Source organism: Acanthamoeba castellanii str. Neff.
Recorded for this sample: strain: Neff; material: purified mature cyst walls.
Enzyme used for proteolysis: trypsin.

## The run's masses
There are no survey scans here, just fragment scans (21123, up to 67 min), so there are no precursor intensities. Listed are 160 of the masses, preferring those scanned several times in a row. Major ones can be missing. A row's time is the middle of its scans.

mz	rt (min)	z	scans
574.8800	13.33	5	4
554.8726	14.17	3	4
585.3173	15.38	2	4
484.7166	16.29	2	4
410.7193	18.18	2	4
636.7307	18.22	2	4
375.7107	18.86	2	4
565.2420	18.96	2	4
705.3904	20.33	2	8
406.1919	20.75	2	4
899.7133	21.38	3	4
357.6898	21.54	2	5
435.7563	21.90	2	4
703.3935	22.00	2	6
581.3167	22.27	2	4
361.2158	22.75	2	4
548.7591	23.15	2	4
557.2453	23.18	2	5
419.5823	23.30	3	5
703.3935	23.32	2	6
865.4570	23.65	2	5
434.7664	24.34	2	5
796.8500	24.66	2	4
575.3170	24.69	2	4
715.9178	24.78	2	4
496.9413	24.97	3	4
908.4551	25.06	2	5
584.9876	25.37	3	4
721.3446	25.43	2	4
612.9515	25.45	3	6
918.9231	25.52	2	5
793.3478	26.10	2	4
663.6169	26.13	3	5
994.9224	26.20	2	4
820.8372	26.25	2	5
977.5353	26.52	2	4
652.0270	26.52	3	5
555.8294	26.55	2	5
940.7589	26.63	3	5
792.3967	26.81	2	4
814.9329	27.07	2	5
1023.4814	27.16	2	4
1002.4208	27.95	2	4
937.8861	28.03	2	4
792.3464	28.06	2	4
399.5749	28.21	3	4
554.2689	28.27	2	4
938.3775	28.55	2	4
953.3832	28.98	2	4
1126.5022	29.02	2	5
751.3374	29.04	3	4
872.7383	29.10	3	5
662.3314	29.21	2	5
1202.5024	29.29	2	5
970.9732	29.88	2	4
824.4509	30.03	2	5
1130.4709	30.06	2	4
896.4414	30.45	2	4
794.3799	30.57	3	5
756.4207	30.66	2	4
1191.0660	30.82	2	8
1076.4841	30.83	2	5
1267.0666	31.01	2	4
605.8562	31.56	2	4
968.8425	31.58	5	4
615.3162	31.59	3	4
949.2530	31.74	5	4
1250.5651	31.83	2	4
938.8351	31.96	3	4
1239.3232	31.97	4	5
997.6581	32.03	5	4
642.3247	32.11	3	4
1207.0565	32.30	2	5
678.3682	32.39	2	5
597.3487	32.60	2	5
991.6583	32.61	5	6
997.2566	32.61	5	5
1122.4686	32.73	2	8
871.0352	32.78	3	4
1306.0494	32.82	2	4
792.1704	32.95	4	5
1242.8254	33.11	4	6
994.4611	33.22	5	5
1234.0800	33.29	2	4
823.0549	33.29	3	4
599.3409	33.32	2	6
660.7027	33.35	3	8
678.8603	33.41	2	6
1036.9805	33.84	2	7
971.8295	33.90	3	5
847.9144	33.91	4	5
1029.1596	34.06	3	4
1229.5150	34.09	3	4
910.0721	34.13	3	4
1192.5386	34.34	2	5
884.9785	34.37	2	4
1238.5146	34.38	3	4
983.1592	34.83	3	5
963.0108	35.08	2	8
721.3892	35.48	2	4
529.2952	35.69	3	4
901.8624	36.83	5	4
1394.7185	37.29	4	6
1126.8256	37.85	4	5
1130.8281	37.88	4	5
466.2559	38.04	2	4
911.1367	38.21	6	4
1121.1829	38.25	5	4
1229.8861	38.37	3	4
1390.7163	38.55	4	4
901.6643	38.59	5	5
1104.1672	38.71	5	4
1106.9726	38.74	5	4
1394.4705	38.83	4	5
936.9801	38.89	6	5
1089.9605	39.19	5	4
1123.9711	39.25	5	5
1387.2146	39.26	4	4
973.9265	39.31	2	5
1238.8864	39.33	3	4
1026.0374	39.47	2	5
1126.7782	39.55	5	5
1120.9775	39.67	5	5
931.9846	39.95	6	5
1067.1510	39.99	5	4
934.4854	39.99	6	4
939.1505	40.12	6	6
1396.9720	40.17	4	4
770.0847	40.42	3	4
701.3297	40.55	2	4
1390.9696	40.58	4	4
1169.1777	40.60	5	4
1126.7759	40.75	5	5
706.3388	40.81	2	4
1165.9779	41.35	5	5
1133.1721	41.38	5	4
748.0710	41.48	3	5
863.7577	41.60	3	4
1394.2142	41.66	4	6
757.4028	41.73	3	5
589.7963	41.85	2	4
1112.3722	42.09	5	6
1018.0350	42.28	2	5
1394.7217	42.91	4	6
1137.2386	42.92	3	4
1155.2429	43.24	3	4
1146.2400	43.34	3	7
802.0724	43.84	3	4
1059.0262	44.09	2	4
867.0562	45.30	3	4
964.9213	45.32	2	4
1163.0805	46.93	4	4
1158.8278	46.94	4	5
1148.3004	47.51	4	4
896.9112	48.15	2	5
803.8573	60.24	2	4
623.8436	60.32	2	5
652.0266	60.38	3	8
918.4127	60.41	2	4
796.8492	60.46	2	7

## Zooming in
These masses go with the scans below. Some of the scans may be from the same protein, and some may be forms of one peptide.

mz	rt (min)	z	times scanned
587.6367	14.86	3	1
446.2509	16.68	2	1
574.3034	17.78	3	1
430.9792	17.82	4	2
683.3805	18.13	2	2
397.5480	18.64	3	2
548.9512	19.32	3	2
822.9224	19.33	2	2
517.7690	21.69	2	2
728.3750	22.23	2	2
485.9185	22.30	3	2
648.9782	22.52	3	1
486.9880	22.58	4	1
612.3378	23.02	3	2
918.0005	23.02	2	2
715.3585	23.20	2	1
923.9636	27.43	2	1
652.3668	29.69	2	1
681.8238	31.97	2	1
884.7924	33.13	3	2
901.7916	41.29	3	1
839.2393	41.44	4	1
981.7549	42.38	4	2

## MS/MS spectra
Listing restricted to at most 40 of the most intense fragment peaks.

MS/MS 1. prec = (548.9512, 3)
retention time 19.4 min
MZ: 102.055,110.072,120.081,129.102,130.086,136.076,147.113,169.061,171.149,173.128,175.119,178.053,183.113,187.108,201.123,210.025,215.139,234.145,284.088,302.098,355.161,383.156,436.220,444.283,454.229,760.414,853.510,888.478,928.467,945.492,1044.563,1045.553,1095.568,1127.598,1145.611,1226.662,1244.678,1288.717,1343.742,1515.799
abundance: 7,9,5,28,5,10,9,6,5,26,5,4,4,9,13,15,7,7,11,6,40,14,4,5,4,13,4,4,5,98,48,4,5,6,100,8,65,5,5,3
Peak identities:
* 147.113 = y1
* 234.145 = y2
* 444.283 = y4
* 760.414 = y6
* 888.478 = y7
* 945.492 = y8
* 1044.563 = y9
* 1145.611 = y10
* 1244.678 = y11
* 1343.742 = y12
* 1515.799 = y14
* 302.098 = b3
* 129.102 = y1-H2O
* 130.086 = y1-NH3
* 928.467 = y8-NH3
* 1127.598 = y10-H2O
* 1226.662 = y11-H2O
* 169.061 = b2-H2O
* 284.088 = b3-H2O
* 383.156 = b4-H2O
* 102.055 = a1
* 173.128 = VT-CO internal
* 183.113 = VT-H2O internal
* 201.123 = VT internal
Leading candidate: EGDVVTVGQC(cam)RPLSK
Certainty: near certain
Protein: Ribosomal protein S17, putative (ACA1_292890, L8HL46)

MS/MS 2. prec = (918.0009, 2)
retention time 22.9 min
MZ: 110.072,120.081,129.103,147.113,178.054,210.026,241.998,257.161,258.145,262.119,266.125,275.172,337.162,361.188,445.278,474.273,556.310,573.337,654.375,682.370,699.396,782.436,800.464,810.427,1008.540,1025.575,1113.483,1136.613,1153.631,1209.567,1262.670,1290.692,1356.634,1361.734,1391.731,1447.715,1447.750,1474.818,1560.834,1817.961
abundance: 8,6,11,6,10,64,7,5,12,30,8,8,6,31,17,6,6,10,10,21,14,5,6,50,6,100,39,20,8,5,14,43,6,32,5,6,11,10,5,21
Peak identities:
* 147.113 = y1
* 275.172 = y2
* 445.278 = y4
* 573.337 = y5
* 800.464 = y7
* 1025.575 = y9
* 1153.631 = y10
* 1290.692 = y11
* 1361.734 = y12
* 1474.818 = y13
* 262.119 = b2
* 361.188 = b3
* 474.273 = b4
* 682.370 = b6
* 810.427 = b7
* 1262.670 = b11
* 1447.750 = b13
* 1560.834 = b14
* 129.103 = y1-H2O
* 257.161 = y2-H2O
* 258.145 = y2-NH3
* 556.310 = y5-NH3
* 1136.613 = y10-NH3
* 654.375 = a6
* 782.436 = a7
* 266.125 = HQ internal
* 337.162 = AHQ internal
* 110.072 = H immonium
* 120.081 = F immonium
Leading candidate: FNVIAHQPQNIQGLQK
Certainty: near certain
Protein: Ribosomal protein S17, putative (ACA1_292890, L8HL46)

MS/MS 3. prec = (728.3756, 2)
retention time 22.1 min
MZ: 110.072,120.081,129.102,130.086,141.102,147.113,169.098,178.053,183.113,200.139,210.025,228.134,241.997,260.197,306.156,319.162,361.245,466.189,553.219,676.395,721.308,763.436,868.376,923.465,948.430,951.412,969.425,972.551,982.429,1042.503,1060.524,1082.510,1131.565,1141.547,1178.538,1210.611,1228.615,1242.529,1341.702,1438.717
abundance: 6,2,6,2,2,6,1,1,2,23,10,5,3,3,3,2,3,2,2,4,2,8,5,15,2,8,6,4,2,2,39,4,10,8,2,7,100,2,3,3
Peak identities:
* 147.113 = y1
* 260.197 = y2
* 361.245 = y3
* 763.436 = y7
* 923.465 = y8
* 1060.524 = y9
* 1131.565 = y10
* 1228.615 = y11
* 1341.702 = y12
* 228.134 = b2
* 948.430 = b9
* 129.102 = y1-H2O
* 130.086 = y1-NH3
* 1210.611 = y11-H2O
* 1178.538 = b11-H2O
* 200.139 = a2
* 141.102 = PA-CO internal
* 169.098 = PA internal
* 306.156 = PAH internal
* 466.189 = PAHC(cam) internal
* 553.219 = PAHC(cam)S internal
* 110.072 = H immonium
* 120.081 = F immonium
Leading candidate: NIPAHC(cam)SPAFTLK
Certainty: near certain
Protein: Ribosomal protein S17, putative (ACA1_292890, L8HL46)

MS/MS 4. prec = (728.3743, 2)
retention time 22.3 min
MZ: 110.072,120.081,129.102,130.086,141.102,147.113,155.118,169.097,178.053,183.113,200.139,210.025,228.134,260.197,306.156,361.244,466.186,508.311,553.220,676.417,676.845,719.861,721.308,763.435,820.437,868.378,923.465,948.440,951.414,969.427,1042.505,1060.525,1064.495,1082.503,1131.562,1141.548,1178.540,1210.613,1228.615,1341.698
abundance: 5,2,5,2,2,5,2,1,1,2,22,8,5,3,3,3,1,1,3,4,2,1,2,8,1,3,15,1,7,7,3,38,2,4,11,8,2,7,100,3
The same precursor as scan 3 and at about the same time. Recurring here: that scan's y2, y3, y7, y8, y9, y10, y11 and y12.
Peak identities:
* 147.113 = y1
* 260.197 = y2
* 361.244 = y3
* 508.311 = y4
* 763.435 = y7
* 923.465 = y8
* 1060.525 = y9
* 1131.562 = y10
* 1228.615 = y11
* 1341.698 = y12
* 228.134 = b2
* 948.440 = b9
* 129.102 = y1-H2O
* 130.086 = y1-NH3
* 1042.505 = y9-H2O
* 1210.613 = y11-H2O
* 1178.540 = b11-H2O
* 200.139 = a2
* 719.861 = prec-NH3²⁺
* 141.102 = PA-CO internal
* 169.097 = PA internal
* 306.156 = PAH internal
* 466.186 = PAHC(cam) internal
* 553.220 = PAHC(cam)S internal
* 110.072 = H immonium
* 120.081 = F immonium
Leading candidate: NIPAHC(cam)SPAFTLK
Certainty: near certain
Protein: Ribosomal protein S17, putative (ACA1_292890, L8HL46)

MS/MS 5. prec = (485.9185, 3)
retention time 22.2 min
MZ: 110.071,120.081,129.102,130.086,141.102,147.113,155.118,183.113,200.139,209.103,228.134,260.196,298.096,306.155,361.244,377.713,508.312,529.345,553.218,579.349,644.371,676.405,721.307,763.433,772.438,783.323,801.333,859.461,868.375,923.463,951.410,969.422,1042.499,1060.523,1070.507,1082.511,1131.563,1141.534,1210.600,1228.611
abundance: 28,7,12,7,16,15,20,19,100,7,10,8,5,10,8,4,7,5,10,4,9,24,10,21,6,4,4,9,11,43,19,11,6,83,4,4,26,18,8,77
The same neutral mass as scan 4, in a different charge state and at about the same time. The peaks in common include that scan's y2, y3, y4, y7, y8, y9, y10 and y11.
Peak identities:
* 147.113 = y1
* 260.196 = y2
* 361.244 = y3
* 508.312 = y4
* 579.349 = y5
* 676.405 = y6
* 763.433 = y7
* 923.463 = y8
* 1060.523 = y9
* 1131.563 = y10
* 1228.611 = y11
* 228.134 = b2
* 129.102 = y1-H2O
* 130.086 = y1-NH3
* 1210.600 = y11-H2O
* 200.139 = a2
* 209.103 = AH internal
* 298.096 = HC(cam) internal
* 306.155 = PAH internal
* 553.218 = PAHC(cam)S internal
* 110.071 = H immonium
* 120.081 = F immonium
Leading candidate: NIPAHC(cam)SPAFTLK
Certainty: near certain
Protein: Ribosomal protein S17, putative (ACA1_292890, L8HL46)

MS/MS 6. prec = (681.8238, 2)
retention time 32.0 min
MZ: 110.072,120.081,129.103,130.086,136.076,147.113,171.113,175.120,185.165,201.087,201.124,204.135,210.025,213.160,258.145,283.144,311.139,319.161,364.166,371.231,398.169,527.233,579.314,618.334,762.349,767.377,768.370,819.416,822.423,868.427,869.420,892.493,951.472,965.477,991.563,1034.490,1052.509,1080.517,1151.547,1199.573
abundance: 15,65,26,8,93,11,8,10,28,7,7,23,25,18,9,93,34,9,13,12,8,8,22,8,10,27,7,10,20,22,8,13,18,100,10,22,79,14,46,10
Peak identities:
* 147.113 = y1
* 204.135 = y2
* 319.161 = y3
* 579.314 = y5
* 767.377 = y7
* 868.427 = y8
* 965.477 = y9
* 1052.509 = y10
* 1199.573 = y11
* 311.139 = b2
* 398.169 = b3
* 129.103 = y1-H2O
* 130.086 = y1-NH3
* 1034.490 = y10-H2O
* 283.144 = a2
* 120.081 = F immonium
* 136.076 = Y immonium
Leading candidate: YFSPTGMFLDGK
Certainty: near certain
Protein: Mitochondrial import receptor subunit tom40, putative (ACA1_217210, L8GPR5)
Probably mixed in: VIAEEGFGSLWR/2 at m/z 682.35, with y1 175.120, b2 213.160, y5 618.334, y7 822.423, y8 951.472, y9 1080.517, y10 1151.547

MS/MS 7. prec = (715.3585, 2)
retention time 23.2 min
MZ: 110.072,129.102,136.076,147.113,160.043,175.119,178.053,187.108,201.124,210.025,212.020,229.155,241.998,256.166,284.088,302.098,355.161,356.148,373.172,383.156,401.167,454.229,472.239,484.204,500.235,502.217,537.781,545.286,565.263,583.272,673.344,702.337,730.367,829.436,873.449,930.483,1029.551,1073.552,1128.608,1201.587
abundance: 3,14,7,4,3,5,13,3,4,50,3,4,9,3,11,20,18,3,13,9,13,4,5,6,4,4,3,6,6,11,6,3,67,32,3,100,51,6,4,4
Against scan 1, this peptide measures about 215.13 Da lighter. The peaks in common include that scan's b3. Shifted by that mass: scan 1's y4 to 229.155 (y2 here), y6 to 545.286 (y4 here), y7 to 673.344 (y5 here), y8 to 730.367 (y6 here), y9 to 829.436 (y7 here).
Peak identities:
* 229.155 = y2
* 545.286 = y4
* 673.344 = y5
* 730.367 = y6
* 829.436 = y7
* 930.483 = y8
* 1029.551 = y9
* 302.098 = b3
* 401.167 = b4
* 500.235 = b5
* 284.088 = b3-H2O
* 383.156 = b4-H2O
* 583.272 = b6-H2O
* 373.172 = a4
* 472.239 = a5
* 201.124 = VT internal
* 502.217 = GQC(cam)R internal
Leading candidate: EGDVVTVGQC(cam)RPL
Certainty: near certain
Protein: Ribosomal protein S17, putative (ACA1_292890, L8HL46)

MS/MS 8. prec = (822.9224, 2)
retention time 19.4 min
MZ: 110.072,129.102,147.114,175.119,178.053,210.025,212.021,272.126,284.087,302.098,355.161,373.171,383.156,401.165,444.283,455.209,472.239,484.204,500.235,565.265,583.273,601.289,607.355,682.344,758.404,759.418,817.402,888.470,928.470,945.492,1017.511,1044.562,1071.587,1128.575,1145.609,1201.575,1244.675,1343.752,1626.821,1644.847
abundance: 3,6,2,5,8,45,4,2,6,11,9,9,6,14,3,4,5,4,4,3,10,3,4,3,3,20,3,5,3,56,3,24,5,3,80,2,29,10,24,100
Same neutral mass as scan 1, in a different charge state and at about the same time. Shared peaks include that scan's y1, y4, y7, y8, y9, y10, y11 and y12.
Peak identities:
* 147.114 = y1
* 444.283 = y4
* 888.470 = y7
* 945.492 = y8
* 1044.562 = y9
* 1145.609 = y10
* 1244.675 = y11
* 1343.752 = y12
* 758.404 = y14²⁺
* 302.098 = b3
* 401.165 = b4
* 500.235 = b5
* 601.289 = b6
* 1201.575 = b11
* 129.102 = y1-H2O
* 928.470 = y8-NH3
* 1128.575 = y10-NH3
* 284.087 = b3-H2O
* 383.156 = b4-H2O
* 583.273 = b6-H2O
* 682.344 = b7-H2O
* 373.171 = a4
* 472.239 = a5
* 1644.847 = prec
* 272.126 = GDV internal
Leading candidate: EGDVVTVGQC(cam)RPLSK
Certainty: near certain
Protein: Ribosomal protein S17, putative (ACA1_292890, L8HL46)

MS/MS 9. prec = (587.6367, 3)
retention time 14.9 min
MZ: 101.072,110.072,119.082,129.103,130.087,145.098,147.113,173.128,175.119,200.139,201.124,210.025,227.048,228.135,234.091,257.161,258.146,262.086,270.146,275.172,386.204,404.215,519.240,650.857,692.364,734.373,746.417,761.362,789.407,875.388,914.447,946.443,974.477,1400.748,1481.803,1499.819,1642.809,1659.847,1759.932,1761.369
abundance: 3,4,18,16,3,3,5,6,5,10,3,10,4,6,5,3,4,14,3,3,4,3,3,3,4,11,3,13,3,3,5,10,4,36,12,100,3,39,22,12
Peak identities:
* 147.113 = y1
* 275.172 = y2
* 404.215 = y3
* 519.240 = y4
* 734.373 = y6
* 1400.748 = y13
* 1499.819 = y14
* 1659.847 = y15
* 262.086 = b2
* 914.447 = b9
* 129.103 = y1-H2O
* 130.087 = y1-NH3
* 257.161 = y2-H2O
* 258.146 = y2-NH3
* 386.204 = y3-H2O
* 692.364 = y13-NH3²⁺
* 1481.803 = y14-H2O
* 1642.809 = y15-NH3
* 234.091 = a2
* 173.128 = VT-CO internal
* 201.124 = VT internal
* 101.072 = Q immonium
Leading candidate: TC(cam)VTRPGAALSKDEQK
Certainty: near certain
Protein: Mitochondrial import inner membrane translocase subunit (ACA1_141770, L8HCL3)

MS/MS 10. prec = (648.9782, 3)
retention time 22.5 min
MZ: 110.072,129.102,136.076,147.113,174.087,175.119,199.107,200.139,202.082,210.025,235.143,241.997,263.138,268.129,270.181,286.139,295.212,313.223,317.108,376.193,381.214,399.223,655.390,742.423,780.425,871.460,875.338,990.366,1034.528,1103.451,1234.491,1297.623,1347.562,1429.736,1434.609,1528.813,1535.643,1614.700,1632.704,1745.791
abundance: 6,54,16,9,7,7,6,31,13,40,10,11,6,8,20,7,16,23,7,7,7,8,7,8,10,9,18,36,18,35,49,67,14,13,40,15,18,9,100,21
Peak identities:
* 175.119 = y1
* 376.193 = y3
* 875.338 = y7
* 990.366 = y8
* 1103.451 = y9
* 1234.491 = y10
* 1434.609 = y12
* 1535.643 = y13
* 1632.704 = y14
* 1745.791 = y15
* 200.139 = b2
* 313.223 = b3
* 1614.700 = y14-H2O
* 295.212 = b3-H2O
* 174.087 = NS-CO internal
* 199.107 = PT internal
* 202.082 = NS internal
* 268.129 = PTS-H2O internal
* 286.139 = PTS internal
* 317.108 = DNS internal
* 399.223 = LPTS internal
* 110.072 = H immonium
Leading candidate: AKLPTSIMIDC(cam)SHDNSR
Certainty: near certain
Protein: 3-deoxy-7-phosphoheptulonate synthase (ACA1_400380, L8GIG5)

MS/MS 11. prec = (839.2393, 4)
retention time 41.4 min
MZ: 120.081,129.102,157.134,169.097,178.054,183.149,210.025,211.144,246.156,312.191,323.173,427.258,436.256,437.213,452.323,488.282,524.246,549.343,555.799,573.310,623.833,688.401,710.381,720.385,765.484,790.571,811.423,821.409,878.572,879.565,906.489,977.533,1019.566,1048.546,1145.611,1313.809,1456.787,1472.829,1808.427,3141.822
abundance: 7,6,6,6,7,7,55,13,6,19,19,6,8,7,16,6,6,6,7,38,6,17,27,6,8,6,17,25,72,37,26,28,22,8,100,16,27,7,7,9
Peak identities:
* 246.156 = y2
* 488.282 = y4
* 688.401 = y6
* 977.533 = y9
* 1048.546 = y10
* 1145.611 = y11
* 573.310 = y11²⁺
* 623.833 = y12²⁺
* 1456.787 = y14
* 427.258 = b4
* 765.484 = b7
* 878.572 = b8
* 1313.809 = b12
* 720.385 = y14-NH3²⁺
* 157.134 = a2
* 169.097 = PA internal
* 183.149 = PL-CO internal
* 211.144 = PL internal
* 312.191 = PLT internal
* 323.173 = PPQ internal
* 436.256 = IPPQ internal
* 452.323 = LKPL internal
Leading candidate: IAELKPLIPPQILVEELPLTPASTTTVLEAR as its M+1 isotope
Certainty: very likely
Protein: 3-deoxy-7-phosphoheptulonate synthase (ACA1_400380, L8GIG5)

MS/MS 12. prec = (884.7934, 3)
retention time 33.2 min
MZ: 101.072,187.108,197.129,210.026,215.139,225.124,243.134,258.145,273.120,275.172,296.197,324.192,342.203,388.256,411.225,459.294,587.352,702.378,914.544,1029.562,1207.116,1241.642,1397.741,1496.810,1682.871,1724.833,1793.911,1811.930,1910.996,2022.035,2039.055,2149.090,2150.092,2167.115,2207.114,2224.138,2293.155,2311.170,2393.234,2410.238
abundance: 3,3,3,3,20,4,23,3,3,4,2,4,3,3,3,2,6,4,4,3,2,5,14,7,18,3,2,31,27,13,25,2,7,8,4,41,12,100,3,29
Peak identities:
* 275.172 = y2
* 388.256 = y3
* 459.294 = y4
* 587.352 = y5
* 702.378 = y6
* 1029.562 = y9
* 1241.642 = y11
* 1397.741 = y12
* 1496.810 = y13
* 1811.930 = y15
* 1910.996 = y16
* 2039.055 = y17
* 2167.115 = y18
* 2224.138 = y19
* 2311.170 = y20
* 2410.238 = y21
* 243.134 = b2
* 342.203 = b3
* 258.145 = y2-NH3
* 1793.911 = y15-H2O
* 2022.035 = y17-NH3
* 2149.090 = y18-H2O
* 2150.092 = y18-NH3
* 2207.114 = y19-NH3
* 2293.155 = y20-H2O
* 225.124 = b2-H2O
* 324.192 = b3-H2O
* 411.225 = b4-H2O
* 215.139 = a2
* 187.108 = VS internal
* 273.120 = SGQ internal
* 101.072 = Q immonium
Leading candidate: ELVSGQQVEWVRPDDLVDQALQK
Certainty: likely

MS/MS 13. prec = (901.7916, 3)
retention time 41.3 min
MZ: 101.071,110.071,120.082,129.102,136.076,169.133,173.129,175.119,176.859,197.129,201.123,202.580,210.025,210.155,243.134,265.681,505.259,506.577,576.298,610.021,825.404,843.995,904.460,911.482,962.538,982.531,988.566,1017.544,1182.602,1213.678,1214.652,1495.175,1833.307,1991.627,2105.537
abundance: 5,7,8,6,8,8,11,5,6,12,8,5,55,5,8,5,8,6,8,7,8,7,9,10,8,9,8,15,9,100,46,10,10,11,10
Peak identities:
* 175.119 = y1
* 505.259 = y4
* 576.298 = y5
* 904.460 = y8
* 1017.544 = y9
* 1213.678 = y11
* 201.123 = b2
* 173.129 = a2
* 101.071 = Q immonium
Leading candidate: SITDAC(cam)LSWQQTVPVLQSLAC(cam)AVR
Certainty: very likely
Protein: 3-deoxy-7-phosphoheptulonate synthase (ACA1_400380, L8GIG5)

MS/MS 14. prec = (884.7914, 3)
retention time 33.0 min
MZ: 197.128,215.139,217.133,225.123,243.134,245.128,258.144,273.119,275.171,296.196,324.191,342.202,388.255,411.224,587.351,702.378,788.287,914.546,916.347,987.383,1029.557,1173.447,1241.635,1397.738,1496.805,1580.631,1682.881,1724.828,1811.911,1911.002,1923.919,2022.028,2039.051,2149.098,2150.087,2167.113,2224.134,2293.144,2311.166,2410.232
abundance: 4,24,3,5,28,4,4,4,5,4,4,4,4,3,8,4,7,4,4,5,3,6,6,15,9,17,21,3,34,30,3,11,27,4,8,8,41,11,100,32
Peak identities:
* 275.171 = y2
* 388.255 = y3
* 587.351 = y5
* 702.378 = y6
* 1029.557 = y9
* 1241.635 = y11
* 1397.738 = y12
* 1496.805 = y13
* 1682.881 = y14
* 1811.911 = y15
* 1911.002 = y16
* 2039.051 = y17
* 2167.113 = y18
* 2224.134 = y19
* 2311.166 = y20
* 2410.232 = y21
* 243.134 = b2
* 342.202 = b3
* 258.144 = y2-NH3
* 2022.028 = y17-NH3
* 2149.098 = y18-H2O
* 2150.087 = y18-NH3
* 2293.144 = y20-H2O
* 225.123 = b2-H2O
* 324.191 = b3-H2O
* 411.224 = b4-H2O
* 215.139 = a2
* 273.119 = SGQ internal
Leading candidate: ELVSGQQVEWVRPDDLVDQALQK
Certainty: likely

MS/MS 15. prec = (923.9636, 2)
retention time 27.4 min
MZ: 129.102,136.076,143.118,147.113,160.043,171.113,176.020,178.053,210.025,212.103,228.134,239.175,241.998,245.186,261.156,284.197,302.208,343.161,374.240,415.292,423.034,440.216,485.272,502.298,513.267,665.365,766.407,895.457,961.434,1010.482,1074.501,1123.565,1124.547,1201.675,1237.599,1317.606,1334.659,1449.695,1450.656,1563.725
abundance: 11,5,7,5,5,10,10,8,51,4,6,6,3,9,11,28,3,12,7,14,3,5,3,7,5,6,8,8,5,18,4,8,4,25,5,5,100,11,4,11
Peak identities:
* 147.113 = y1
* 261.156 = y2
* 374.240 = y3
* 502.298 = y4
* 665.365 = y5
* 766.407 = y6
* 895.457 = y7
* 1010.482 = y8
* 1123.565 = y9
* 1237.599 = y10
* 1334.659 = y11
* 1449.695 = y12
* 1563.725 = y13
* 171.113 = b2
* 284.197 = b3
* 513.267 = b5
* 129.102 = y1-H2O
* 485.272 = y4-NH3
* 143.118 = a2
* 212.103 = PN internal
* 228.134 = IN internal
* 343.161 = IND internal
* 440.216 = INDP internal
* 136.076 = Y immonium
Leading candidate: GLINDPNLDETYQINK
Certainty: near certain
Protein: 3-deoxy-7-phosphoheptulonate synthase (ACA1_400380, L8GIG5)

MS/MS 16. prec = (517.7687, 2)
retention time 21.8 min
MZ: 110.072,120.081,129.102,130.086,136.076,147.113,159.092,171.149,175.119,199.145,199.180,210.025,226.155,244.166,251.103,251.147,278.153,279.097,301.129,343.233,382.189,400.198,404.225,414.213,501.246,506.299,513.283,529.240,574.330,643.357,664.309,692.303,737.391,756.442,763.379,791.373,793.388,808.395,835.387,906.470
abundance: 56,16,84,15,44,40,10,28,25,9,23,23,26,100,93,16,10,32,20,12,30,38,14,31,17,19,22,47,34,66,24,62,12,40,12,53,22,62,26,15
Peak identities:
* 147.113 = y1
* 244.166 = y2
* 343.233 = y3
* 506.299 = y4
* 643.357 = y5
* 756.442 = y6
* 279.097 = b2
* 529.240 = b4
* 692.303 = b5
* 791.373 = b6
* 129.102 = y1-H2O
* 130.086 = y1-NH3
* 226.155 = y2-H2O
* 251.103 = a2
* 501.246 = a4
* 664.309 = a5
* 763.379 = a6
* 301.129 = HY internal
* 400.198 = HYV internal
* 414.213 = YLH internal
* 513.283 = LHYV internal
* 110.072 = H immonium
* 136.076 = Y immonium
Leading candidate: DYLHYVPK
Certainty: near certain
Protein: Ribosomal protein S17, putative (ACA1_292890, L8HL46)

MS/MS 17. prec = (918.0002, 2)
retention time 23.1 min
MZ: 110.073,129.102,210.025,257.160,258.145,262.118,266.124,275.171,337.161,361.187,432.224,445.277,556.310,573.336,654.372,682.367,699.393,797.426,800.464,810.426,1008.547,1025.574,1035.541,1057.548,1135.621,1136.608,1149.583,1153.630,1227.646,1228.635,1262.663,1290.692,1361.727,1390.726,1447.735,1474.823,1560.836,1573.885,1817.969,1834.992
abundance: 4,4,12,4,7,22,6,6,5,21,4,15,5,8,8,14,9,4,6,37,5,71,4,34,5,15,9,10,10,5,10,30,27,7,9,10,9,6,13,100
The same precursor as scan 2 and at about the same time. Recurring here: that scan's y4, y5, y7, y9, y10, y11, y12 and y13.
Peak identities:
* 275.171 = y2
* 445.277 = y4
* 573.336 = y5
* 800.464 = y7
* 1025.574 = y9
* 1153.630 = y10
* 1290.692 = y11
* 1361.727 = y12
* 1474.823 = y13
* 1573.885 = y14
* 262.118 = b2
* 361.187 = b3
* 682.367 = b6
* 810.426 = b7
* 1035.541 = b9
* 1149.583 = b10
* 1262.663 = b11
* 1390.726 = b12
* 1447.735 = b13
* 1560.836 = b14
* 129.102 = y1-H2O
* 257.160 = y2-H2O
* 258.145 = y2-NH3
* 556.310 = y5-NH3
* 1008.547 = y9-NH3
* 1136.608 = y10-NH3
* 654.372 = a6
* 1834.992 = prec
* 266.124 = HQ internal
* 337.161 = AHQ internal
* 110.073 = H immonium
Leading candidate: FNVIAHQPQNIQGLQK
Certainty: near certain
Protein: Ribosomal protein S17, putative (ACA1_292890, L8HL46)

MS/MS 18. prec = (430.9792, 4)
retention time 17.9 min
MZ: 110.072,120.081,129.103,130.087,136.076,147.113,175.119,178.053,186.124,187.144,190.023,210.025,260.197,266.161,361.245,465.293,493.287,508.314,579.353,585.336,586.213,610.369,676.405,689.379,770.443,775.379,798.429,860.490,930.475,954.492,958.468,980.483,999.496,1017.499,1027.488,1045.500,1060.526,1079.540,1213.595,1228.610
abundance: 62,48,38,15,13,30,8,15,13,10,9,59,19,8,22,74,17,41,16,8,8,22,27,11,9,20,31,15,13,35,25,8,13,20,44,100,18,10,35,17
Relative to scan 3, this peptide measures about 265.15 Da heavier. Shared peaks include that scan's y1, y2, y3, y9 and y11. Moved by the same mass: that scan's b2 to 493.287 (b4 here), b9 to 1213.595 (b11 here).
Peak identities:
* 147.113 = y1
* 260.197 = y2
* 361.245 = y3
* 508.314 = y4
* 579.353 = y5
* 676.405 = y6
* 1060.526 = y9
* 1228.610 = y11
* 266.161 = b2
* 493.287 = b4
* 958.468 = b8
* 1045.500 = b9
* 1213.595 = b11
* 129.103 = y1-H2O
* 130.087 = y1-NH3
* 1027.488 = b9-H2O
* 465.293 = a4
* 930.475 = a8
* 1017.499 = a9
* 110.072 = H immonium
* 120.081 = F immonium
Leading candidate: HKNIPAHC(cam)SPAFTLK
Certainty: near certain
Protein: Ribosomal protein S17, putative (ACA1_292890, L8HL46)

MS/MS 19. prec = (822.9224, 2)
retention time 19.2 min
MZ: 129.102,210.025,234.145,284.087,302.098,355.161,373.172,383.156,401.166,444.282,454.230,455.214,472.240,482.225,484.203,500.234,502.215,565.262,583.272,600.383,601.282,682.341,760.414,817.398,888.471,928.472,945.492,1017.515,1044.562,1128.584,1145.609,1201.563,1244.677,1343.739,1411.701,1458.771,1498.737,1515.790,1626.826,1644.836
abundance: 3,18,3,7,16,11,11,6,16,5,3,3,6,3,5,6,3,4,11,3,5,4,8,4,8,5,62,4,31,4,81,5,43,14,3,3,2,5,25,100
The same precursor as scan 8 and at about the same time. Shared peaks include scan 8's b11, y4, y7, y8, y9, y10, y11 and y12.
Peak identities:
* 234.145 = y2
* 444.282 = y4
* 600.383 = y5
* 760.414 = y6
* 888.471 = y7
* 945.492 = y8
* 1044.562 = y9
* 1145.609 = y10
* 1244.677 = y11
* 1343.739 = y12
* 1458.771 = y13
* 1515.790 = y14
* 302.098 = b3
* 401.166 = b4
* 500.234 = b5
* 601.282 = b6
* 1201.563 = b11
* 1411.701 = b13
* 1498.737 = b14
* 129.102 = y1-H2O
* 928.472 = y8-NH3
* 1128.584 = y10-NH3
* 284.087 = b3-H2O
* 383.156 = b4-H2O
* 482.225 = b5-H2O
* 583.272 = b6-H2O
* 682.341 = b7-H2O
* 373.172 = a4
* 472.240 = a5
* 1644.836 = prec
* 502.215 = GQC(cam)R internal
Leading candidate: EGDVVTVGQC(cam)RPLSK
Certainty: near certain
Protein: Ribosomal protein S17, putative (ACA1_292890, L8HL46)

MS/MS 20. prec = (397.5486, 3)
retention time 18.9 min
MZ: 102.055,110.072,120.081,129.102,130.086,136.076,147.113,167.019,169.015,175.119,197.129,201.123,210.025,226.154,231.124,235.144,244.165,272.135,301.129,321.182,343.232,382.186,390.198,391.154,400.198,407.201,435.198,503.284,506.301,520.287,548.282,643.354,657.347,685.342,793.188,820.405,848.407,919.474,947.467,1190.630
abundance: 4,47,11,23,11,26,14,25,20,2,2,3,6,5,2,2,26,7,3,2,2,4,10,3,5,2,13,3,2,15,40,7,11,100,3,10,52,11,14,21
Against scan 16, the neutral mass is about 156.10 Da heavier. Shared peaks include scan 16's y1, y2, y3, y4 and y5. Shifted by that mass: that scan's b2 to 435.198 (b3 here), b4 to 685.342 (b5 here), b5 to 848.407 (b6 here), b6 to 947.467 (b7 here).
Peak identities:
* 147.113 = y1
* 244.165 = y2
* 343.232 = y3
* 506.301 = y4
* 643.354 = y5
* 272.135 = b2
* 435.198 = b3
* 548.282 = b4
* 685.342 = b5
* 848.407 = b6
* 947.467 = b7
* 129.102 = y1-H2O
* 130.086 = y1-NH3
* 226.154 = y2-H2O
* 407.201 = a3
* 520.287 = a4
* 657.347 = a5
* 820.405 = a6
* 919.474 = a7
* 1190.630 = prec
* 197.129 = VP internal
* 301.129 = HY internal
* 400.198 = HYV internal
* 110.072 = H immonium
* 136.076 = Y immonium
Leading candidate: RDYLHYVPK
Certainty: near certain
Protein: Ribosomal protein S17, putative (ACA1_292890, L8HL46)

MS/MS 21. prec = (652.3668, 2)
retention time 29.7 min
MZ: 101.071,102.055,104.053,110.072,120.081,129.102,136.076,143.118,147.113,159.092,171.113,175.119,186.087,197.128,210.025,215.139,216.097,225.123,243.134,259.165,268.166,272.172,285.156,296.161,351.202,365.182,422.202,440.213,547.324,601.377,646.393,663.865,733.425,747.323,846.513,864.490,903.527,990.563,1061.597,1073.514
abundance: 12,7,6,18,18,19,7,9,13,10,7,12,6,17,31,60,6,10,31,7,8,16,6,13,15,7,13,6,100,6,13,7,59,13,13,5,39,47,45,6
Peak identities:
* 147.113 = y1
* 351.202 = y3
* 547.324 = y5
* 646.393 = y6
* 733.425 = y7
* 846.513 = y8
* 903.527 = y9
* 990.563 = y10
* 1061.597 = y11
* 243.134 = b2
* 129.102 = y1-H2O
* 225.123 = b2-H2O
* 296.161 = b3-H2O
* 440.213 = b5-H2O
* 102.055 = a1
* 215.139 = a2
* 143.118 = GL-CO internal
* 171.113 = GL internal
* 197.128 = VP internal
* 216.097 = ASG internal
* 120.081 = F immonium
Leading candidate: ELASGLSVPVGFK
Certainty: near certain
Protein: 3-deoxy-7-phosphoheptulonate synthase (ACA1_400380, L8GIG5)

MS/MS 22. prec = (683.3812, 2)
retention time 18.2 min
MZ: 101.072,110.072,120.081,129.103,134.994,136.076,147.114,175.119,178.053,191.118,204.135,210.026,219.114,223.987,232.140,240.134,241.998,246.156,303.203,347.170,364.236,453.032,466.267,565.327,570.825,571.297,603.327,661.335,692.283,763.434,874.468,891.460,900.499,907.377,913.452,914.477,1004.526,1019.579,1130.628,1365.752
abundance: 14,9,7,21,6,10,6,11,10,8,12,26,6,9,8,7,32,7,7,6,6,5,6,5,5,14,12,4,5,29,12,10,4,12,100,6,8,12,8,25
Peak identities:
* 147.114 = y1
* 204.135 = y2
* 303.203 = y3
* 466.267 = y4
* 565.327 = y5
* 763.434 = y7
* 1019.579 = y9
* 219.114 = b2
* 347.170 = b3
* 603.327 = b5
* 900.499 = b8
* 129.103 = y1-H2O
* 874.468 = y8-NH3
* 1130.628 = y10-NH3
* 191.118 = a2
* 1365.752 = prec
* 101.072 = Q immonium
* 120.081 = F immonium
* 136.076 = Y immonium
Leading candidate: AFQKQPTVYVGK
Certainty: near certain
Protein: Ribosomal protein S17, putative (ACA1_292890, L8HL46)

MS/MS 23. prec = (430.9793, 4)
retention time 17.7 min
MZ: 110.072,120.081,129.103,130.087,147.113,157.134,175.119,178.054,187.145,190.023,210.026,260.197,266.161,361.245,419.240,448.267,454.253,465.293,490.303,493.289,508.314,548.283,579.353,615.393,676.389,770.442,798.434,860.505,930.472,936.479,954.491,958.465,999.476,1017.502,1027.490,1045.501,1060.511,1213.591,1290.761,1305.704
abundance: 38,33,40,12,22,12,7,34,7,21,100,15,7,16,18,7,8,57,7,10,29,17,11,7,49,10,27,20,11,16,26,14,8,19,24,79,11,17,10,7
Same precursor as scan 18 and at about the same time. The peaks in common include that scan's b8, b9, b11, y1, y2, y3, y4 and y5.
Peak identities:
* 147.113 = y1
* 260.197 = y2
* 361.245 = y3
* 508.314 = y4
* 579.353 = y5
* 266.161 = b2
* 493.289 = b4
* 798.434 = b7
* 958.465 = b8
* 1045.501 = b9
* 1213.591 = b11
* 129.103 = y1-H2O
* 130.087 = y1-NH3
* 490.303 = y4-H2O
* 1027.490 = b9-H2O
* 465.293 = a4
* 770.442 = a7
* 930.472 = a8
* 1017.502 = a9
* 419.240 = IPAH internal
* 110.072 = H immonium
* 120.081 = F immonium
Leading candidate: HKNIPAHC(cam)SPAFTLK
Certainty: near certain
Protein: Ribosomal protein S17, putative (ACA1_292890, L8HL46)

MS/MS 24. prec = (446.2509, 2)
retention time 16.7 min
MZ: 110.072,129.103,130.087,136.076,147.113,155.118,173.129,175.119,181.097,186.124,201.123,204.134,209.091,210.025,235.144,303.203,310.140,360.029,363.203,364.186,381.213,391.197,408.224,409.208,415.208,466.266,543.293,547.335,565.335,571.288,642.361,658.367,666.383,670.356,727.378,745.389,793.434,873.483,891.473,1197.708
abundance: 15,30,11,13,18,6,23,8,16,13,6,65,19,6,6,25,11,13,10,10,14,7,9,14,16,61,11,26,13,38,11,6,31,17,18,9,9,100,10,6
Compared with scan 22, this peptide measures about 474.26 Da lighter. Shared peaks include scan 22's y1, y2, y3, y4 and y5.
Peak identities:
* 147.113 = y1
* 204.134 = y2
* 303.203 = y3
* 466.266 = y4
* 565.335 = y5
* 666.383 = y6
* 745.389 = b7
* 129.103 = y1-H2O
* 130.087 = y1-NH3
* 186.124 = y2-H2O
* 209.091 = b2-NH3
* 310.140 = b3-NH3
* 408.224 = b4-H2O
* 409.208 = b4-NH3
* 571.288 = b5-H2O
* 670.356 = b6-H2O
* 727.378 = b7-H2O
* 173.129 = TV-CO internal
* 201.123 = TV internal
* 364.186 = TVY internal
* 136.076 = Y immonium
Leading candidate: QPTVYVGK
Certainty: near certain
Protein: Ribosomal protein S17, putative (ACA1_292890, L8HL46)

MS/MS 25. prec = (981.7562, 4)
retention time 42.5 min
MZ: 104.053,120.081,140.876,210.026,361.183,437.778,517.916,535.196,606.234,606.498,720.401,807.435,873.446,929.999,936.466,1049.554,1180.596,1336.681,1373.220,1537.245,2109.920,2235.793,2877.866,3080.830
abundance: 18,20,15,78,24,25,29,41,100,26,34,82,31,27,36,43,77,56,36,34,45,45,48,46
Peak identities:
* 361.183 = y3
* 720.401 = y6
* 807.435 = y7
* 936.466 = y8
* 1049.554 = y9
* 1180.596 = y10
* 1336.681 = y12
* 873.446 = b16²⁺
* 929.999 = b17²⁺
* 104.053 = M immonium
* 120.081 = F immonium
Leading candidate: KNHLNQPTVAQSIADQIAAGNDSITGVMIESFLVEGR
Certainty: very likely
Protein: 3-deoxy-7-phosphoheptulonate synthase (ACA1_400380, L8GIG5)

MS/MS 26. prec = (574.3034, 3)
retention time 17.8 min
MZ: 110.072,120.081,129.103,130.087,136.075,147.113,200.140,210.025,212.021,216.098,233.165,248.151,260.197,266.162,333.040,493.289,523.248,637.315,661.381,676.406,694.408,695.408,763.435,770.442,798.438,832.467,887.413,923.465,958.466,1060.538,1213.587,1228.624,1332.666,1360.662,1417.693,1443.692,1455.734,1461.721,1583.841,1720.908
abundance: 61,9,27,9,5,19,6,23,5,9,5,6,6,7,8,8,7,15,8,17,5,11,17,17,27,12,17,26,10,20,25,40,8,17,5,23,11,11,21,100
The same neutral mass as scan 23, at another charge and at about the same time. Shared peaks include scan 23's b2, b4, b7, b8, b11, y1 and y2.
Peak identities:
* 147.113 = y1
* 260.197 = y2
* 676.406 = y6
* 763.435 = y7
* 923.465 = y8
* 1060.538 = y9
* 1228.624 = y11
* 1455.734 = y13
* 1583.841 = y14
* 266.162 = b2
* 493.289 = b4
* 661.381 = b6
* 798.438 = b7
* 958.466 = b8
* 523.248 = b9²⁺
* 1213.587 = b11
* 1360.662 = b12
* 1461.721 = b13
* 129.103 = y1-H2O
* 130.087 = y1-NH3
* 248.151 = b2-H2O
* 1443.692 = b13-H2O
* 770.442 = a7
* 1332.666 = a12
* 1720.908 = prec
* 110.072 = H immonium
* 120.081 = F immonium
Leading candidate: HKNIPAHC(cam)SPAFTLK
Certainty: near certain
Protein: Ribosomal protein S17, putative (ACA1_292890, L8HL46)

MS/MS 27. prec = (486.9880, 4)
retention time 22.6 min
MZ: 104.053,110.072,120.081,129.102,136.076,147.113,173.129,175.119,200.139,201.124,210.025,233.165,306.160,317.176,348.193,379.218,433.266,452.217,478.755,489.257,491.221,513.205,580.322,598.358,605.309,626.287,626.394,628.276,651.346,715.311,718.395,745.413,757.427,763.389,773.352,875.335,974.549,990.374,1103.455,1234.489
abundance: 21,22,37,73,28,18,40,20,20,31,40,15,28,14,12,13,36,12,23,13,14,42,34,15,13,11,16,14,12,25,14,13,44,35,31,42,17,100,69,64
Same neutral mass as scan 10, at another charge and at about the same time. Shared peaks include scan 10's b2, y1, y7, y8, y9 and y10.
Peak identities:
* 175.119 = y1
* 491.221 = y4
* 628.276 = y5
* 715.311 = y6
* 875.335 = y7
* 990.374 = y8
* 1103.455 = y9
* 1234.489 = y10
* 200.139 = b2
* 598.358 = b6
* 104.053 = M immonium
* 110.072 = H immonium
Leading candidate: AKLPTSIMIDC(cam)SHDNSR
Certainty: near certain
Protein: 3-deoxy-7-phosphoheptulonate synthase (ACA1_400380, L8GIG5)

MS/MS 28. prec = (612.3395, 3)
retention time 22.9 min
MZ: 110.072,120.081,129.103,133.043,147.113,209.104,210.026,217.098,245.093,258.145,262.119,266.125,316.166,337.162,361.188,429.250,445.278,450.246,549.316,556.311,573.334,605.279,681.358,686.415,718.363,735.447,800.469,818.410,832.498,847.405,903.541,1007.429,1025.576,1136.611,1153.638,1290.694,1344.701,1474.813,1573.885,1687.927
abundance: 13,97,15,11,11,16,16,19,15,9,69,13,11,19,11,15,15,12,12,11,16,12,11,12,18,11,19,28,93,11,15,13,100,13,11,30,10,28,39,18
Same neutral mass as scan 2, in a different charge state and at about the same time. Shared peaks include that scan's y1, y4, y5, y7, y9, y10, y11 and y13.
Peak identities:
* 147.113 = y1
* 445.278 = y4
* 573.334 = y5
* 686.415 = y6
* 800.469 = y7
* 1025.576 = y9
* 1153.638 = y10
* 1290.694 = y11
* 1474.813 = y13
* 1573.885 = y14
* 1687.927 = y15
* 262.119 = b2
* 361.188 = b3
* 129.103 = y1-H2O
* 258.145 = y2-NH3
* 556.311 = y5-NH3
* 1136.611 = y10-NH3
* 1344.701 = y12-NH3
* 245.093 = b2-NH3
* 209.104 = AH internal
* 266.125 = HQ internal
* 337.162 = AHQ internal
* 450.246 = IAHQ internal
* 110.072 = H immonium
* 120.081 = F immonium
Leading candidate: FNVIAHQPQNIQGLQK
Certainty: very likely
Protein: Ribosomal protein S17, putative (ACA1_292890, L8HL46)

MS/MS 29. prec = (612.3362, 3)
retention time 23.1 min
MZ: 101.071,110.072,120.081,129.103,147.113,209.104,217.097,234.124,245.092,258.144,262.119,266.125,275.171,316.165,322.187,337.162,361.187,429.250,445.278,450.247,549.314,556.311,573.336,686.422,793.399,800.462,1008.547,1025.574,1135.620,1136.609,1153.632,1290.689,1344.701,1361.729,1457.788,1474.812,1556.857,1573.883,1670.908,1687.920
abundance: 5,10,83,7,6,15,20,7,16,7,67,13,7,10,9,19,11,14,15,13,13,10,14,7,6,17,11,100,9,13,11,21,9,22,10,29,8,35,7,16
Same neutral mass as scan 2, at another charge and at about the same time. Shared peaks include that scan's y4, y5, y7, y9, y10, y11, y12 and y13.
Peak identities:
* 147.113 = y1
* 275.171 = y2
* 445.278 = y4
* 573.336 = y5
* 686.422 = y6
* 800.462 = y7
* 1025.574 = y9
* 1153.632 = y10
* 1290.689 = y11
* 1361.729 = y12
* 1474.812 = y13
* 1573.883 = y14
* 1687.920 = y15
* 262.119 = b2
* 361.187 = b3
* 129.103 = y1-H2O
* 258.144 = y2-NH3
* 556.311 = y5-NH3
* 1008.547 = y9-NH3
* 1136.609 = y10-NH3
* 1344.701 = y12-NH3
* 1457.788 = y13-NH3
* 1556.857 = y14-NH3
* 245.092 = b2-NH3
* 793.399 = b7-NH3
* 234.124 = a2
* 209.104 = AH internal
* 266.125 = HQ internal
* 322.187 = IAH internal
* 337.162 = AHQ internal
* 450.247 = IAHQ internal
* 101.071 = Q immonium
* 110.072 = H immonium
* 120.081 = F immonium
Leading candidate: FNVIAHQPQNIQGLQK
Certainty: near certain
Protein: Ribosomal protein S17, putative (ACA1_292890, L8HL46)

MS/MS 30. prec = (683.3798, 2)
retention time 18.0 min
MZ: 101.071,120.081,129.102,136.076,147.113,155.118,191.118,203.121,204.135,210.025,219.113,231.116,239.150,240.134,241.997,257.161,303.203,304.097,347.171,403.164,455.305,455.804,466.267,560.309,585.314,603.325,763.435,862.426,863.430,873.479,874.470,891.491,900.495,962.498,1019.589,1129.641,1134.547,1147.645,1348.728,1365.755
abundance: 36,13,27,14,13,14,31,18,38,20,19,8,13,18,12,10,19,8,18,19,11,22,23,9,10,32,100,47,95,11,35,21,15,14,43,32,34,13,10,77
The same precursor as scan 22 and at about the same time. Shared peaks include scan 22's b5, b8, y1, y2, y3, y4, y7 and y9.
Peak identities:
* 147.113 = y1
* 204.135 = y2
* 303.203 = y3
* 466.267 = y4
* 763.435 = y7
* 891.491 = y8
* 1019.589 = y9
* 1147.645 = y10
* 219.113 = b2
* 347.171 = b3
* 603.325 = b5
* 900.495 = b8
* 129.102 = y1-H2O
* 873.479 = y8-H2O
* 874.470 = y8-NH3
* 1129.641 = y10-H2O
* 585.314 = b5-H2O
* 191.118 = a2
* 1365.755 = prec
* 257.161 = QK internal
* 560.309 = PTVYV internal
* 101.071 = Q immonium
* 120.081 = F immonium
* 136.076 = Y immonium
Leading candidate: AFQKQPTVYVGK
Certainty: near certain
Protein: Ribosomal protein S17, putative (ACA1_292890, L8HL46)

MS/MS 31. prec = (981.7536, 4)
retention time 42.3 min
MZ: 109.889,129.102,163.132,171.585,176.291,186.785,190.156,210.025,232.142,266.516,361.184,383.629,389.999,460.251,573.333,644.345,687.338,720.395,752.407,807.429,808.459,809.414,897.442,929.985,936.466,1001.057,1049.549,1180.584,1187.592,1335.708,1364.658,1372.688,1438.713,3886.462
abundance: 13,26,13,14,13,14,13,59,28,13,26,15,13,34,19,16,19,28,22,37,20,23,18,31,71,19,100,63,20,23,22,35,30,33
The same precursor as scan 25 and at about the same time. The peaks in common include scan 25's b17²⁺, y3, y6, y7, y8, y9 and y10.
Peak identities:
* 232.142 = y2
* 361.184 = y3
* 460.251 = y4
* 573.333 = y5
* 720.395 = y6
* 807.429 = y7
* 936.466 = y8
* 1049.549 = y9
* 1180.584 = y10
* 809.414 = b15²⁺
* 929.985 = b17²⁺
* 1187.592 = b23²⁺
* 1372.688 = b27²⁺
Leading candidate: KNHLNQPTVAQSIADQIAAGNDSITGVMIESFLVEGR
Certainty: very likely
Protein: 3-deoxy-7-phosphoheptulonate synthase (ACA1_400380, L8GIG5)

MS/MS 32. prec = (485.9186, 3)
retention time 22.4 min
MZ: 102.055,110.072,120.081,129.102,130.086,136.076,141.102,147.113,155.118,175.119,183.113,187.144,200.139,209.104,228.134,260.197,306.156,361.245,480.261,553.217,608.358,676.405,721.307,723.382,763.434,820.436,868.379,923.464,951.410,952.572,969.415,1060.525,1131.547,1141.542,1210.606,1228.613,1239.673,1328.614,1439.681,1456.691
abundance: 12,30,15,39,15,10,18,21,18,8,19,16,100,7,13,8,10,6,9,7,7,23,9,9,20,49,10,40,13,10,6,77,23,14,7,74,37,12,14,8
The same neutral mass as scan 4, at another charge and at about the same time. Recurring here: that scan's b2, y1, y2, y3, y7, y8, y9 and y11.
Peak identities:
* 147.113 = y1
* 260.197 = y2
* 361.245 = y3
* 676.405 = y6
* 763.434 = y7
* 923.464 = y8
* 1060.525 = y9
* 1228.613 = y11
* 228.134 = b2
* 129.102 = y1-H2O
* 130.086 = y1-NH3
* 1210.606 = y11-H2O
* 200.139 = a2
* 209.104 = AH internal
* 306.156 = PAH internal
* 553.217 = PAHC(cam)S internal
* 110.072 = H immonium
* 120.081 = F immonium
Leading candidate: NIPAHC(cam)SPAFTLK
Certainty: near certain
Protein: Ribosomal protein S17, putative (ACA1_292890, L8HL46)

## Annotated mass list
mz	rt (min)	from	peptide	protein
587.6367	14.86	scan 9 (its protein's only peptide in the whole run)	TC(cam)VTRPGAALSKDEQK	Mitochondrial import inner membrane translocase subunit (L8HCL3) (rests on one peptide)
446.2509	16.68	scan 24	QPTVYVGK	Ribosomal protein S17, putative (L8HL46)
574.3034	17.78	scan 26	HKNIPAHC(cam)SPAFTLK	Ribosomal protein S17, putative (L8HL46)
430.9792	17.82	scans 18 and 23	HKNIPAHC(cam)SPAFTLK	Ribosomal protein S17, putative (L8HL46)
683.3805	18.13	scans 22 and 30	AFQKQPTVYVGK	Ribosomal protein S17, putative (L8HL46)
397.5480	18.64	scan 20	RDYLHYVPK	Ribosomal protein S17, putative (L8HL46)
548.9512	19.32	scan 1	EGDVVTVGQC(cam)RPLSK	Ribosomal protein S17, putative (L8HL46)
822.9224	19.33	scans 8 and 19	EGDVVTVGQC(cam)RPLSK	Ribosomal protein S17, putative (L8HL46)
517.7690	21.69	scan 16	DYLHYVPK	Ribosomal protein S17, putative (L8HL46)
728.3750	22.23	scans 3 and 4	NIPAHC(cam)SPAFTLK	Ribosomal protein S17, putative (L8HL46)
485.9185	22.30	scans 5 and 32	NIPAHC(cam)SPAFTLK	Ribosomal protein S17, putative (L8HL46)
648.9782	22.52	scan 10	AKLPTSIMIDC(cam)SHDNSR	3-deoxy-7-phosphoheptulonate synthase (L8GIG5)
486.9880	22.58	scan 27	AKLPTSIMIDC(cam)SHDNSR	3-deoxy-7-phosphoheptulonate synthase (L8GIG5)
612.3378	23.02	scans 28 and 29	FNVIAHQPQNIQGLQK	Ribosomal protein S17, putative (L8HL46)
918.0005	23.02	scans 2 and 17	FNVIAHQPQNIQGLQK	Ribosomal protein S17, putative (L8HL46)
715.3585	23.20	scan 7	EGDVVTVGQC(cam)RPL	Ribosomal protein S17, putative (L8HL46)
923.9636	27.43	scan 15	GLINDPNLDETYQINK	3-deoxy-7-phosphoheptulonate synthase (L8GIG5)
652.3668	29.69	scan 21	ELASGLSVPVGFK	3-deoxy-7-phosphoheptulonate synthase (L8GIG5)
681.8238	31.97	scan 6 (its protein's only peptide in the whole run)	YFSPTGMFLDGK	Mitochondrial import receptor subunit tom40, putative (L8GPR5) (rests on one peptide)
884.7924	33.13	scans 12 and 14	ELVSGQQVEWVRPDDLVDQALQK (uncertain)	-
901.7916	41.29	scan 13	SITDAC(cam)LSWQQTVPVLQSLAC(cam)AVR	3-deoxy-7-phosphoheptulonate synthase (L8GIG5)
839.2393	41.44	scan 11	IAELKPLIPPQILVEELPLTPASTTTVLEAR as its M+1 isotope	3-deoxy-7-phosphoheptulonate synthase (L8GIG5)
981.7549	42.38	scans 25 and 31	KNHLNQPTVAQSIADQIAAGNDSITGVMIESFLVEGR	3-deoxy-7-phosphoheptulonate synthase (L8GIG5)

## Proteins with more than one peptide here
- Scans 1, 2, 3, 4, 5, 7, 8, 16, 17, 18, 19, 20, 22, 23, 24, 26, 28, 29, 30 and 32: 9 peptides of Ribosomal protein S17, putative (ACA1_292890, L8HL46). These scans cover residues 9-20, 90-98, 106-135 and 139-154 of its 161 residues.
- Scans 10, 11, 13, 15, 21, 25, 27 and 31: 6 peptides of 3-deoxy-7-phosphoheptulonate synthase (ACA1_400380, L8GIG5). These scans cover residues 22-52, 118-133, 186-198, 269-322 and 338-361 of its 375 residues.